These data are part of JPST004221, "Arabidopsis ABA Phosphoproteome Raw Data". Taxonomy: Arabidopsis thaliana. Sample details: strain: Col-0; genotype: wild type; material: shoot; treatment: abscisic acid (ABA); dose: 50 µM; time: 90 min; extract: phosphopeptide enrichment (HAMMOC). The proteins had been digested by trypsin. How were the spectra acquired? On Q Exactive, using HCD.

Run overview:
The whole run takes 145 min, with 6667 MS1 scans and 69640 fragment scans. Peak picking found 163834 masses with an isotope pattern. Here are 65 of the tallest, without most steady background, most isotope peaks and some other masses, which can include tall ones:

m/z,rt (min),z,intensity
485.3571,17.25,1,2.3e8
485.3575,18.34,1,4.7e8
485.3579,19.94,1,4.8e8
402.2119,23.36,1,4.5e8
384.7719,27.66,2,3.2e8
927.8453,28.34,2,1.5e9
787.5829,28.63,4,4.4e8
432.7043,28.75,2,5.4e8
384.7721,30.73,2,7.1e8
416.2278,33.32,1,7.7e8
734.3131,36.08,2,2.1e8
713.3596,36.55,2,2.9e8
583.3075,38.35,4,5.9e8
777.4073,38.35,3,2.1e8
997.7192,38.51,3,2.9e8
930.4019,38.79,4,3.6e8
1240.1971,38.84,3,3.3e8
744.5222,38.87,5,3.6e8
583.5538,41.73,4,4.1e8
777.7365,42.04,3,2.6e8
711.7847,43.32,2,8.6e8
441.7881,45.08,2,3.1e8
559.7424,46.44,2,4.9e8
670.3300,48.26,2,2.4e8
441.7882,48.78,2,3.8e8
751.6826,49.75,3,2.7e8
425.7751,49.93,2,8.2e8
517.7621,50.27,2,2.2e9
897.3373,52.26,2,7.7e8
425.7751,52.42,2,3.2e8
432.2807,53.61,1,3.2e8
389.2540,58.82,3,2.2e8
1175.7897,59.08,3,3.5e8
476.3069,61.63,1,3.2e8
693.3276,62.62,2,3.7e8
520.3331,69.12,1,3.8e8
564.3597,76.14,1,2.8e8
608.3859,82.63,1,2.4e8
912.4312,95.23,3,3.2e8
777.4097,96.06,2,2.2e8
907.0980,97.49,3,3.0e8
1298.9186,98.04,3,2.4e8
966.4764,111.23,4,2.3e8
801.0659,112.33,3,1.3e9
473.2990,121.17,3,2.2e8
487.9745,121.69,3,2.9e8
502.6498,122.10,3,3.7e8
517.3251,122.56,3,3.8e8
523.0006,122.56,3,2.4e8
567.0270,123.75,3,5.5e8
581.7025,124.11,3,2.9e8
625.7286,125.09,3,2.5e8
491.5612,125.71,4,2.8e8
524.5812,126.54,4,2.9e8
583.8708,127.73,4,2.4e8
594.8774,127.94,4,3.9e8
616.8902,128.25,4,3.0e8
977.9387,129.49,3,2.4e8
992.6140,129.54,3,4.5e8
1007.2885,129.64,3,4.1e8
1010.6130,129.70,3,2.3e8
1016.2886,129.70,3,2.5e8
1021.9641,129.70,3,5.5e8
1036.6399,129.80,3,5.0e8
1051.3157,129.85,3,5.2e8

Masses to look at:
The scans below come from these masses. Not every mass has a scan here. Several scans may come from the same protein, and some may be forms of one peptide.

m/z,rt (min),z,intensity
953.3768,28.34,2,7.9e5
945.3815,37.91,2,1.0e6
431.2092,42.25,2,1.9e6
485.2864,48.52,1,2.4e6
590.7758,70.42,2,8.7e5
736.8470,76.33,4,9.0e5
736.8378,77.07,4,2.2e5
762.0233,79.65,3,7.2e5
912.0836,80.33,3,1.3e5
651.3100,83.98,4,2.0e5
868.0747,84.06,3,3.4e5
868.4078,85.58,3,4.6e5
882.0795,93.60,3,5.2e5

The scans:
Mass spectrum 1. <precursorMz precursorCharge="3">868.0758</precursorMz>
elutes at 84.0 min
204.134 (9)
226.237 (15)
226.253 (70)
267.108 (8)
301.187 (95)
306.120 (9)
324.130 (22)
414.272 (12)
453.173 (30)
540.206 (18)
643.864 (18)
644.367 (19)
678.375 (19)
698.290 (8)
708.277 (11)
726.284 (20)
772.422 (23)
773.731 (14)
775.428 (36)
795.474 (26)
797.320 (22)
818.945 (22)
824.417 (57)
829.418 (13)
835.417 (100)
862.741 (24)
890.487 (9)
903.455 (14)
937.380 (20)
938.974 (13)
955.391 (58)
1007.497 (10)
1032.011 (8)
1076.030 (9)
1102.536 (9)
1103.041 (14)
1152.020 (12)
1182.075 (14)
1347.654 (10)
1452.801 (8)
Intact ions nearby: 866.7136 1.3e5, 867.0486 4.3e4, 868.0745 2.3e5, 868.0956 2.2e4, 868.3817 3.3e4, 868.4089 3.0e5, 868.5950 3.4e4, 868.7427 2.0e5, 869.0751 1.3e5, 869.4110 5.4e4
Annotated peaks:
- y2 +GK, 204.134
- y3 +P, 301.187
- y4 +L, 414.272
- y8, 795.474
- y13^2, 643.864
- y16^2 +PPS[+79.9663], 824.417
- y18^2 +AS, 903.455
- y19^2 +A, 938.974
- y20^2 +W, 1032.011
- b3 +GEH, 324.130
- b4 +E, 453.173
- b5 +S, 540.206
- b6 +W, 726.284
- b7 +A, 797.320
- b9 +AS, 955.391
- y14-98^2, 678.375
- y15-98, 1452.801
- y16-98^2, 775.428
- y17-98^2, 818.945
- b3-18, 306.120
- b6-18, 708.277
- b9-18, 937.380
- b22-98^2, 1102.536
- a6, 698.290
- p-98^3, 835.417
- int. EH, 267.108
- y13^2 M+1, 644.367
- b22-98^2 M+1, 1103.041
Top candidate: GEHESWAASPPS[+79.9663]PSGLHPNGLLPGK - very likely
From: hypothetical protein (AT9943_LOCUS14237, A0A7G2ET70)

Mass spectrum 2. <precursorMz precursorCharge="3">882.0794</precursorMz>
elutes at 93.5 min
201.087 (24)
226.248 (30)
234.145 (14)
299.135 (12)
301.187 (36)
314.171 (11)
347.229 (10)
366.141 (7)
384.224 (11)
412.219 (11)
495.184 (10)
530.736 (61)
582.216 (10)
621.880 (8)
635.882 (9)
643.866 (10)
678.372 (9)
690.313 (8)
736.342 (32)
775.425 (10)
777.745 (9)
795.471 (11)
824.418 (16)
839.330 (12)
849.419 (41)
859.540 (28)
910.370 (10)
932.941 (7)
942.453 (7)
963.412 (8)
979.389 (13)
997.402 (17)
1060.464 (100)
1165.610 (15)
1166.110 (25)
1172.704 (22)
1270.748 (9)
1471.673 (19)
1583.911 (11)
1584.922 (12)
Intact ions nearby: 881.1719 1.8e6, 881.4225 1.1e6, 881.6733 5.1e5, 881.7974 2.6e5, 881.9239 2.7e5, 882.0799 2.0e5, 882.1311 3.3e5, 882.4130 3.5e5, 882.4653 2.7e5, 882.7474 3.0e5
Compared with scan 1, this peptide measures about 42.01 Da heavier. The peaks in common include that scan's y3, y8, y13^2 and y16^2. Moved by the same mass: that scan's b3 to 366.141, b4 to 495.184, b5 to 582.216, b7 to 839.330, b9 to 997.402.
Annotated peaks:
- y3 +PGK, 301.187
- y8, 795.471
- y13^2, 643.866
- y16^2 +PPS[+79.9663], 824.418
- b3 +[+42.0106]-GEH, 366.141
- b4 +E, 495.184
- b5 +S, 582.216
- b7 +WA, 839.330
- b8 +A, 910.370
- b9 +S, 997.402
- y14-98^2, 678.372
- y16-98^2, 775.425
- b9-18, 979.389
- a2, 201.087
- p-98^3, 849.419
Top candidate: [+42.0106]-GEHESWAASPPS[+79.9663]PSGLHPNGLLPGK - very likely
From: hypothetical protein (AT9943_LOCUS14237, A0A7G2ET70)

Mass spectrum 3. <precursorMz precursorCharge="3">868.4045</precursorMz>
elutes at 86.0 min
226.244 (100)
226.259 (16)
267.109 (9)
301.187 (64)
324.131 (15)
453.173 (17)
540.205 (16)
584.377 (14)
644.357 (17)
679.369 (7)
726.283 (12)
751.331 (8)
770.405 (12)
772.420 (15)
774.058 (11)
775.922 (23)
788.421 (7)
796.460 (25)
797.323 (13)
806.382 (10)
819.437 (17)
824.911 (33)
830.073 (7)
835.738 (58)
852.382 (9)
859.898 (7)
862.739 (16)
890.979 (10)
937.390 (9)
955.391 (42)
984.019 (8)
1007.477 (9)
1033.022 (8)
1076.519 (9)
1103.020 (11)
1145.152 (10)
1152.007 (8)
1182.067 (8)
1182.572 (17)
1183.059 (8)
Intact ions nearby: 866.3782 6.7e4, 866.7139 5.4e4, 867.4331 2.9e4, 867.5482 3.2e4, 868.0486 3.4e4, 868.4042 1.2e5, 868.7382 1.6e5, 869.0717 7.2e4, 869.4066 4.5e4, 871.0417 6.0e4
Relative to scan 1, the neutral mass is about 0.99 Da heavier. Recurring here: that scan's b3, b4, b5, b6, b7, b9 and y3. Shifted by that mass, divided by the ion's charge: scan 1's y8 to 796.460, y13^2 to 644.357, y16^2 to 824.911.
Annotated peaks:
- y3 +PGK, 301.187
- y6 +GLL, 584.377
- y8 +PN[+0.9840], 796.460
- y13^2, 644.357
- y16^2 +PPS[+79.9663], 824.911
- y23^3, 806.382
- b3 +GEH, 324.131
- b4 +E, 453.173
- b5 +S, 540.205
- b6 +W, 726.283
- b7 +A, 797.323
- b9 +AS, 955.391
- b22^2, 1152.007
- y16-98^2, 775.922
- y17-98^2, 819.437
- b9-18, 937.390
- b22-98^2, 1103.020
- p-98^3, 835.738
- int. EH, 267.109
Top candidate: GEHESWAASPPS[+79.9663]PSGLHPN[+0.9840]GLLPGK - very likely
From: hypothetical protein (AT9943_LOCUS14237, A0A7G2ET70)

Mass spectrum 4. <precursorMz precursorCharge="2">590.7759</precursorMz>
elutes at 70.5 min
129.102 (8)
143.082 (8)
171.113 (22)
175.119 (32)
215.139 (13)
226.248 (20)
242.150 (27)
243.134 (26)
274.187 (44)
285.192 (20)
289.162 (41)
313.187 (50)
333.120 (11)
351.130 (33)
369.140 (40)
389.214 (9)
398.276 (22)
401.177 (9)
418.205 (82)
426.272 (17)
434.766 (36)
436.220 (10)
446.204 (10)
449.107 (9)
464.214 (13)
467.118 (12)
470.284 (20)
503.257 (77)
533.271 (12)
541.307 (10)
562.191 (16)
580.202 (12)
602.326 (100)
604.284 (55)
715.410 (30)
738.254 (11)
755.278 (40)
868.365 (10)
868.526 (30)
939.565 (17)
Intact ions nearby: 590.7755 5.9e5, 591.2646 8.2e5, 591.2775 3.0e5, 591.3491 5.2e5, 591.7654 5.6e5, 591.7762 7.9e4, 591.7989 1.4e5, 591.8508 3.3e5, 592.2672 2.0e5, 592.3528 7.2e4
Annotated peaks:
- y1 +R, 175.119
- y2 +N, 289.162
- y3 +E, 418.205
- y4 +W, 604.284
- y5 +C[+47.9847], 755.278
- y6 +I, 868.365
- b2 +LG, 171.113
- b3 +A, 242.150
- b4 +A, 313.187
- b5 +I, 426.272
- y3-17, 401.177
- y5-17, 738.254
- y5-18^2, 369.140
- a4, 285.192
- a5, 398.276
- int. AA, 143.082
Top candidate: LGAAIC[+47.9847]WENR - toss-up; or IGAAIC[+47.9847]WENR - toss-up
Mass alone cannot separate the I and L versions.
From: Nitrilase 1 (NIT1, P32961) (or a close relative)

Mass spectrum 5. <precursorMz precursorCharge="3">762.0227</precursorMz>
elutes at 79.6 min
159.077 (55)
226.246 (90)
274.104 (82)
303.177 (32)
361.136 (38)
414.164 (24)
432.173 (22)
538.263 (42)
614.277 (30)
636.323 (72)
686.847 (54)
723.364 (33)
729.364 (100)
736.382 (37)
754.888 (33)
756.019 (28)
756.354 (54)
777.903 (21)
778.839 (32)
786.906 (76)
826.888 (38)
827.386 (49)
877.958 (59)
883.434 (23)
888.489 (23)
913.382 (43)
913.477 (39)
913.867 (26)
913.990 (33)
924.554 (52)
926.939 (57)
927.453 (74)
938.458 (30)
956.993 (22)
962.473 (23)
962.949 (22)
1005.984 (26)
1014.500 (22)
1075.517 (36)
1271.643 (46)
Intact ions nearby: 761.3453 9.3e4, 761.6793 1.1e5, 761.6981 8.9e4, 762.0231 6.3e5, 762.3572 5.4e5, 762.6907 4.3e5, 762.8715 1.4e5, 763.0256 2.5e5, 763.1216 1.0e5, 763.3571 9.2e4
Annotated peaks:
- y8, 938.458
- y9 +H, 1075.517
- y9^2, 538.263
- y11 +PV, 1271.643
- y11^2, 636.323
- y12^2 +T, 686.847
- y13^2 +V, 736.382
- y14^2 +T[+79.9663], 826.888
- y15^2 +L, 883.434
- y16^2 +S, 926.939
- y17^2 +A, 962.473
- y18^2 +S, 1005.984
- b2 +TG, 159.077
- b3 +D, 274.104
- b4 +S, 361.136
- b5 +A, 432.173
- y14-98^2, 777.903
- y16-98^2, 877.958
- y17-98^2, 913.477
- y18-98^2, 956.993
- y19-98^2, 1014.500
- b5-18, 414.164
- b7-18, 614.277
- p-98^3, 729.364
- p-18^3, 756.019
- p-18^3 M+1, 756.354
- y14^2 M+1, 827.386
Top candidate: TGDSASLT[+79.9663]VTPVHDFTSNVQK - very likely
From: hypothetical protein (AT9943_LOCUS14341, A0A7G2ETM9)

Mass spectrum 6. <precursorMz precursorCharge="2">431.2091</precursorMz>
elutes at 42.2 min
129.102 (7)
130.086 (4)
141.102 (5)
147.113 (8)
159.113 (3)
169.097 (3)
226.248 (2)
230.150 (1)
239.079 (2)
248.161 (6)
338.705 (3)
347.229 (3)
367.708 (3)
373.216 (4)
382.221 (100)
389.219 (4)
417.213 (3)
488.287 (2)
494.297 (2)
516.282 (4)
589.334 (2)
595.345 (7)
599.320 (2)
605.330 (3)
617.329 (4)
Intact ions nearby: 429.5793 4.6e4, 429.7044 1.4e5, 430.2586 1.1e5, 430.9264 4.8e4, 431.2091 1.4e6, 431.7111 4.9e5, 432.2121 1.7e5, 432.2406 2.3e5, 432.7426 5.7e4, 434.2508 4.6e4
Annotated peaks:
- y1 +K, 147.113
- y2 +T, 248.161
- y3 +V, 347.229
- y4 +F, 494.297
- y5 +T, 595.345
- y1-18, 129.102
- y1-17, 130.086
- y2-18, 230.150
- y6-18^2, 338.705
- b2-98, 169.097
- b4-98, 417.213
- b5-98, 516.282
- b6-98, 617.329
- a2, 239.079
- p-98^2, 382.221
Top candidate: S[+79.9663]VTFVTK - near certain
From: Nitrilase 1 (NIT1, P32961)

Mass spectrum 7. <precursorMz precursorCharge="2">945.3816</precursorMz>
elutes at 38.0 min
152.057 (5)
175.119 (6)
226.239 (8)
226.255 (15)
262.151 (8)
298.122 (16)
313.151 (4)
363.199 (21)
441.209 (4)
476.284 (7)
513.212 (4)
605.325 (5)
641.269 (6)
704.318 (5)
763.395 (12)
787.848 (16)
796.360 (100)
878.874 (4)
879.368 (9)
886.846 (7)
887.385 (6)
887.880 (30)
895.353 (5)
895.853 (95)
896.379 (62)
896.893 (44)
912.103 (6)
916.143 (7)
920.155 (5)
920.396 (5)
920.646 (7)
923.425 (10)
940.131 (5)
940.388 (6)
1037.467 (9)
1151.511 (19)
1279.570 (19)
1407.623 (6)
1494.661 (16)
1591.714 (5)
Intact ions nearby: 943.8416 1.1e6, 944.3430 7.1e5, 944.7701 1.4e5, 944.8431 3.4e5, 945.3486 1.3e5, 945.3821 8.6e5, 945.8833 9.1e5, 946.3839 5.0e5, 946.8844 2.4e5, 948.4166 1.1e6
Annotated peaks:
- y1 +R, 175.119
- y2 +S, 262.151
- y3 +T, 363.199
- y4 +I, 476.284
- y5 +E, 605.325
- y7 +GT, 763.395
- y8 +C[+57.0215], 923.425
- y9 +N, 1037.467
- y10 +N, 1151.511
- y11 +Q, 1279.570
- y12 +Q, 1407.623
- y12^2, 704.318
- y13 +S, 1494.661
- y14 +P, 1591.714
- y14^2, 796.360
- y14-17^2, 787.848
- b3-98, 298.122
- b5-98, 513.212
- b6-98, 641.269
- int. PSQ, 313.151
- int. PSQQ, 441.209
Top candidate: S[+79.9663]MPSQQNNC[+57.0215]GTEITSR - near certain
From: hypothetical protein (AT9943_LOCUS14237, A0A7G2ET70)

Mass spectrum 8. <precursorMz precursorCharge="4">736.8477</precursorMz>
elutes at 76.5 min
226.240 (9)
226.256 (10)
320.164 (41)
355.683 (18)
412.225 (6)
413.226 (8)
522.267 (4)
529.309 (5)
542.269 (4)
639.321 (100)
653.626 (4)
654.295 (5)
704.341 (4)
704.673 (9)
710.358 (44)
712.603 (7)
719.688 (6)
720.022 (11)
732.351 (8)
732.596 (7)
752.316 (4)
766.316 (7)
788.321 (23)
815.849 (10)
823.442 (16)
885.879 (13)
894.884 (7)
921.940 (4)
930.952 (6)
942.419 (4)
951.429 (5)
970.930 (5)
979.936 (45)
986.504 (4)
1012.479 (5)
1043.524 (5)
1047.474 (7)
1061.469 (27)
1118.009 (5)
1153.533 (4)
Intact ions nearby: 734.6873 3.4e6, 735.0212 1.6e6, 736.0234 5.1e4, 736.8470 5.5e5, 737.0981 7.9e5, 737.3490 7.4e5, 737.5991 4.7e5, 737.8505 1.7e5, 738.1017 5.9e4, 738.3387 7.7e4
Annotated peaks:
- y3 +HTR, 413.226
- y4 +E, 542.269
- y5 +P, 639.321
- y5^2, 320.164
- y6 +A, 710.358
- y6^2, 355.683
- y7 +L, 823.442
- y7^2, 412.225
- y8 +Y, 986.504
- y9 +G, 1043.524
- y9^2, 522.267
- y19^3, 719.688
- b7, 788.321
- b13^2, 766.316
- b14^2 +V, 815.849
- b16^2 +GT, 894.884
- b17^2 +L, 951.429
- b18^2 +G, 979.936
- b18^3, 653.626
- b19^2 +Y, 1061.469
- b20^2 +L, 1118.009
- b21^2 +A, 1153.533
- b16-18^2, 885.879
- b17-18^2, 942.419
- b18-98^2, 930.952
- b18-18^2, 970.930
- b19-98^2, 1012.479
- p-18^4, 732.351
- p-17^4, 732.596
- y19^3 M+1, 720.022
Top candidate: LYDHGSDPQTT[+79.9663]HVVGTLGYLAPEHTR - toss-up; or LYDHGSDPQT[+79.9663]THVVGTLGYLAPEHTR - toss-up
The fragments leave the site open.
From: L-type lectin-domain containing receptor kinase IV.1 (LECRK41, O80939)

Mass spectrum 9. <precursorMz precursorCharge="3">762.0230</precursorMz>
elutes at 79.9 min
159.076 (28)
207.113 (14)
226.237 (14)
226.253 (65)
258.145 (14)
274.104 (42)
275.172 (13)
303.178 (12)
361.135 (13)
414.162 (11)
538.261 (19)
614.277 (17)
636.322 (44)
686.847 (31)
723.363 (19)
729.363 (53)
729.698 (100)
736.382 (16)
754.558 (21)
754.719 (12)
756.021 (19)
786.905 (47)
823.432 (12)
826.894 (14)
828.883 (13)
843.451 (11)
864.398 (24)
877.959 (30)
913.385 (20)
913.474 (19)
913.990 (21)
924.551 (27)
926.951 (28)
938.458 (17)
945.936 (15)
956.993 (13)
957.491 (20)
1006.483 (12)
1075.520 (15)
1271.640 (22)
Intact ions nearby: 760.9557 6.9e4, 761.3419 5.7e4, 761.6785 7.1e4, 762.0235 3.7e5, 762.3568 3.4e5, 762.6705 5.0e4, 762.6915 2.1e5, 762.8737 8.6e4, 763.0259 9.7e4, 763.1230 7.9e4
Same precursor as scan 5 and at about the same time. A modification may sit on another residue here, which would move the fragments between the two sites. Shared peaks include that scan's y8, y9, y9^2, y11, y11^2, y12^2, y13^2 and y16^2.
Annotated peaks:
- y2 +QK, 275.172
- y7, 823.432
- y8 +D, 938.458
- y9 +H, 1075.520
- y9^2, 538.261
- y11 +PV, 1271.640
- y11^2, 636.322
- y12^2 +T, 686.847
- y13^2 +V, 736.382
- y14^2 +T, 786.905
- y15^2 +L, 843.451
- y16^2 +S[+79.9663], 926.951
- b2 +TG, 159.076
- b3 +D, 274.104
- b4 +S, 361.135
- y2-17, 258.145
- y16-98^2, 877.959
- y17-98^2, 913.474
- y18-98^2, 956.993
- b5-18, 414.162
- b7-98, 614.277
- p-98^3, 729.363
- p-18^3, 756.021
- p-98^3 M+1, 729.698
- y18-98^2 M+1, 957.491
Top candidate: TGDSAS[+79.9663]LTVTPVHDFTSNVQK - near certain
From: hypothetical protein (AT9943_LOCUS14341, A0A7G2ETM9)

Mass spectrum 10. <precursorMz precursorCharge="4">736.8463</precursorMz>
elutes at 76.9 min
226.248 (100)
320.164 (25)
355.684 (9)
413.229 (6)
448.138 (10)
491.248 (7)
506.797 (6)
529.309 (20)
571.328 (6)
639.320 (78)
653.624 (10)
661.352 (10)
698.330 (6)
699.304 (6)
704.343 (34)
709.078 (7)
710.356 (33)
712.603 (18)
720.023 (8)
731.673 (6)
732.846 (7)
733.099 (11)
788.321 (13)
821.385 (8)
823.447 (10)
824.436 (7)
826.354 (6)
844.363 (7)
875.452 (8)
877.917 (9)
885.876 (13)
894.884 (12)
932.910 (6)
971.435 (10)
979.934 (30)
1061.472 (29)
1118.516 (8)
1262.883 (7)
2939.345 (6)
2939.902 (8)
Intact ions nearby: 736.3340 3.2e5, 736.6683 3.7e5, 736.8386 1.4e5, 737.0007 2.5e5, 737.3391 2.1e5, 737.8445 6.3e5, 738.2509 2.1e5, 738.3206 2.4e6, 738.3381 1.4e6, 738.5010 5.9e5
Annotated peaks:
- y3 +HTR, 413.229
- y5 +PE, 639.320
- y5^2, 320.164
- y6 +A, 710.356
- y6^2, 355.684
- y7 +L, 823.447
- b7, 788.321
- b15^2, 844.363
- b16^2 +T, 894.884
- b18^2 +LG, 979.934
- b18^3, 653.624
- b19^2 +Y, 1061.472
- b16-18^2, 885.876
- b18-17^2, 971.435
Top candidate: LYDHGSDPQTT[+79.9663]HVVGTLGYLAPEHTR - toss-up; or LYDHGSDPQT[+79.9663]THVVGTLGYLAPEHTR - long shot; or LYDHGSDPQTTHVVGT[+79.9663]LGYLAPEHTR - long shot
The fragments leave the site open.
From: L-type lectin-domain containing receptor kinase IV.1 (LECRK41, O80939)

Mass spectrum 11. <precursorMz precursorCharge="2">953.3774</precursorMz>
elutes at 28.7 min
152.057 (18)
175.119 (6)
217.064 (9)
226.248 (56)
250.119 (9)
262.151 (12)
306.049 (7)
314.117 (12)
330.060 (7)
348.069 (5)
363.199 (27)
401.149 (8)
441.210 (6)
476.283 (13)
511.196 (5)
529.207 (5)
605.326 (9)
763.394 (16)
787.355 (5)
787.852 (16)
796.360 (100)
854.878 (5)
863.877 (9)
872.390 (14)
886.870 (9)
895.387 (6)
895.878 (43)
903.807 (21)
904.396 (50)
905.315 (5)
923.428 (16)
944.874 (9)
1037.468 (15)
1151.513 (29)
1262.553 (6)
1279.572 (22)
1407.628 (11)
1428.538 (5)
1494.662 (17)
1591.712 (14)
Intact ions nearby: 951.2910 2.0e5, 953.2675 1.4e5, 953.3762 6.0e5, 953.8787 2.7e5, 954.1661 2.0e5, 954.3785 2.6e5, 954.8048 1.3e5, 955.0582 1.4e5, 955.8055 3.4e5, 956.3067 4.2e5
Compared with scan 7, the neutral mass is about 15.99 Da heavier. Recurring here: that scan's y8, y9, y10, y11, y12, y13, y14 and y14^2.
Annotated peaks:
- y1 +R, 175.119
- y2 +S, 262.151
- y3 +T, 363.199
- y4 +I, 476.283
- y5 +E, 605.326
- y7 +GT, 763.394
- y8 +C[+57.0215], 923.428
- y9 +N, 1037.468
- y10 +N, 1151.513
- y11 +Q, 1279.572
- y12 +Q, 1407.628
- y13 +S, 1494.662
- y14 +P, 1591.712
- y14^2, 796.360
- y11-17, 1262.553
- y14-18^2, 787.355
- y14-17^2, 787.852
- b2-98, 217.064
- b3-98, 314.117
- b4-98, 401.149
- b5-98, 529.207
- p-98^2, 904.396
- int. PSQQ, 441.210
Top candidate: S[+79.9663]M[+15.9949]PSQQNNC[+57.0215]GTEITSR - near certain
From: hypothetical protein (AT9943_LOCUS14237, A0A7G2ET70)

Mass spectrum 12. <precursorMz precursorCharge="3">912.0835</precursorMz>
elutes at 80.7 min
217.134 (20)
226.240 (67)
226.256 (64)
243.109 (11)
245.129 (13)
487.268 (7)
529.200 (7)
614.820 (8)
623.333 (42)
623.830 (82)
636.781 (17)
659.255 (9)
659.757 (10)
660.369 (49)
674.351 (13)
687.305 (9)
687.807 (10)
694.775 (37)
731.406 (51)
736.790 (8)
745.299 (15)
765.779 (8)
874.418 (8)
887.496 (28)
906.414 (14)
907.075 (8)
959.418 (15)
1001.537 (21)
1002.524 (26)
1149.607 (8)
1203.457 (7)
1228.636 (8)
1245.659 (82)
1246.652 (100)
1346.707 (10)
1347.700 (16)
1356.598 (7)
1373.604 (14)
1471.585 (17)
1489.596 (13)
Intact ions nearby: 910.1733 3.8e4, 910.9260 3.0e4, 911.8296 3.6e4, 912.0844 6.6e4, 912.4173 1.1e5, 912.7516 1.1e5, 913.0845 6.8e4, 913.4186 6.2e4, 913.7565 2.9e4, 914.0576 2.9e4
Annotated peaks:
- y6, 660.369
- y7 +A, 731.406
- y9 +GV, 887.496
- y10 +N, 1001.537
- y12 +PF, 1245.659
- y12^2, 623.333
- y13 +T, 1346.707
- b10, 1203.457
- b11^2 +N, 659.255
- b12^2 +A, 694.775
- b13 +T, 1489.596
- b13^2, 745.299
- y12-17, 1228.636
- y12-17^2, 614.820
- b9-18^2, 529.200
- b13-18, 1471.585
- b13-17^2, 736.790
- p-17^3, 906.414
- int. PF-28, 217.134
- int. QN, 243.109
- int. PF, 245.129
- b11^2 M+1, 659.757
- y12 M+1, 1246.652
- y13 M+1, 1347.700
Top candidate: [+42.0106]-S[+79.9663]STKDM[+15.9949]STVQNATPFNGVAPSTTVR - long shot; or [+42.0106]-SS[+79.9663]TKDM[+15.9949]STVQNATPFNGVAPSTTVR - long shot; or [+42.0106]-SSTKDM[+15.9949]S[+79.9663]TVQNATPFNGVAPSTTVR - long shot; or [+42.0106]-SST[+79.9663]KDM[+15.9949]STVQNATPFNGVAPSTTVR - long shot
The fragments leave the site open.
From: Nitrilase 1 (NIT1, P32961), if the peptide is right

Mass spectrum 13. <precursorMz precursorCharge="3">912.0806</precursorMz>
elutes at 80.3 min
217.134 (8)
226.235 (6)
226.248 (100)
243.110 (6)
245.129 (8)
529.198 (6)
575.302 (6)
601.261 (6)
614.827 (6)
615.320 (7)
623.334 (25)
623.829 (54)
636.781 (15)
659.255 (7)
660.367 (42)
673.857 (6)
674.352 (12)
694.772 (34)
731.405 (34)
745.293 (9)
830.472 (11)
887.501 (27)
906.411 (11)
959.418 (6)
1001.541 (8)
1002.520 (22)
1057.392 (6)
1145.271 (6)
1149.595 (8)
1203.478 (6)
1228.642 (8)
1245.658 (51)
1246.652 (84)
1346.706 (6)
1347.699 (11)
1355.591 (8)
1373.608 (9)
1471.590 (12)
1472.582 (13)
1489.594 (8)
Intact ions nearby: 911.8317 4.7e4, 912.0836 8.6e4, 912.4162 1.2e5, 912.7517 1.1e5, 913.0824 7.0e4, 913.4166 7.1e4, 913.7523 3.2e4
Annotated peaks:
- y6, 660.367
- y7 +A, 731.405
- y8 +V, 830.472
- y9 +G, 887.501
- y10 +N, 1001.541
- y12 +PF, 1245.658
- y12^2, 623.334
- y13 +T, 1346.706
- y13^2, 673.857
- b11^2, 659.255
- b12^2 +A, 694.772
- b13 +T, 1489.594
- b13^2, 745.293
- y12-17, 1228.642
- b9-18, 1057.392
- b9-18^2, 529.198
- b13-18, 1471.590
- p-17^3, 906.411
- int. PF-28, 217.134
- int. QN, 243.110
- int. PF, 245.129
- b13-18 M+1, 1472.582
Top candidate: [+42.0106]-S[+79.9663]STKDM[+15.9949]STVQNATPFNGVAPSTTVR - long shot; or [+42.0106]-SSTKDM[+15.9949]S[+79.9663]TVQNATPFNGVAPSTTVR - long shot; or [+42.0106]-SS[+79.9663]TKDM[+15.9949]STVQNATPFNGVAPSTTVR - long shot; or [+42.0106]-SST[+79.9663]KDM[+15.9949]STVQNATPFNGVAPSTTVR - long shot
The fragments leave the site open.
From: Nitrilase 1 (NIT1, P32961)

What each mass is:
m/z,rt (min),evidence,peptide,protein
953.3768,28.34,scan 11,S[+79.9663]M[+15.9949]PSQQNNC[+57.0215]GTEITSR,hypothetical protein (A0A7G2ET70)
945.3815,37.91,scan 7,S[+79.9663]MPSQQNNC[+57.0215]GTEITSR,hypothetical protein (A0A7G2ET70)
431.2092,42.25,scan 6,S[+79.9663]VTFVTK,NIT1
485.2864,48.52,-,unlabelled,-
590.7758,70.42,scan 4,LGAAIC[+47.9847]WENR (I or L uncertain),NIT1 (or a close relative)
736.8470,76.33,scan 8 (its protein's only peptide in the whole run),LYDHGSDPQTT[+79.9663]HVVGTLGYLAPEHTR (site uncertain),LECRK41 (rests on one peptide)
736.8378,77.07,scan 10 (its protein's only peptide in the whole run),LYDHGSDPQTT[+79.9663]HVVGTLGYLAPEHTR (site uncertain),LECRK41 (rests on one peptide)
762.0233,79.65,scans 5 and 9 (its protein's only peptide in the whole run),TGDSAS[+79.9663]LTVTPVHDFTSNVQK,hypothetical protein (A0A7G2ETM9) (rests on one peptide)
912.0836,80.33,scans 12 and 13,[+42.0106]-S[+79.9663]STKDM[+15.9949]STVQNATPFNGVAPSTTVR (only a guess),"NIT1, if the peptide is right"
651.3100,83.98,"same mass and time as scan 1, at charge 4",GEHESWAASPPS[+79.9663]PSGLHPNGLLPGK,hypothetical protein (A0A7G2ET70)
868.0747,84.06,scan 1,GEHESWAASPPS[+79.9663]PSGLHPNGLLPGK,hypothetical protein (A0A7G2ET70)
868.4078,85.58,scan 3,GEHESWAASPPS[+79.9663]PSGLHPN[+0.9840]GLLPGK,hypothetical protein (A0A7G2ET70)
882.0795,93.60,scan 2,[+42.0106]-GEHESWAASPPS[+79.9663]PSGLHPNGLLPGK,hypothetical protein (A0A7G2ET70)

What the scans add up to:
- Scans 1, 2, 3, 7 and 11: 2 peptides of hypothetical protein (AT9943_LOCUS14237, A0A7G2ET70). These scans cover residues 2-26 and 429-444 of its 1251 residues.
- Scans 4, 6 and 13: 3 peptides of Nitrilase 1 (NIT1, P32961). These scans cover residues 2-26, 181-190 and 330-336 of its 346 residues. 1 of the peptides could also come from a close relative. Scan 12 may belong here too.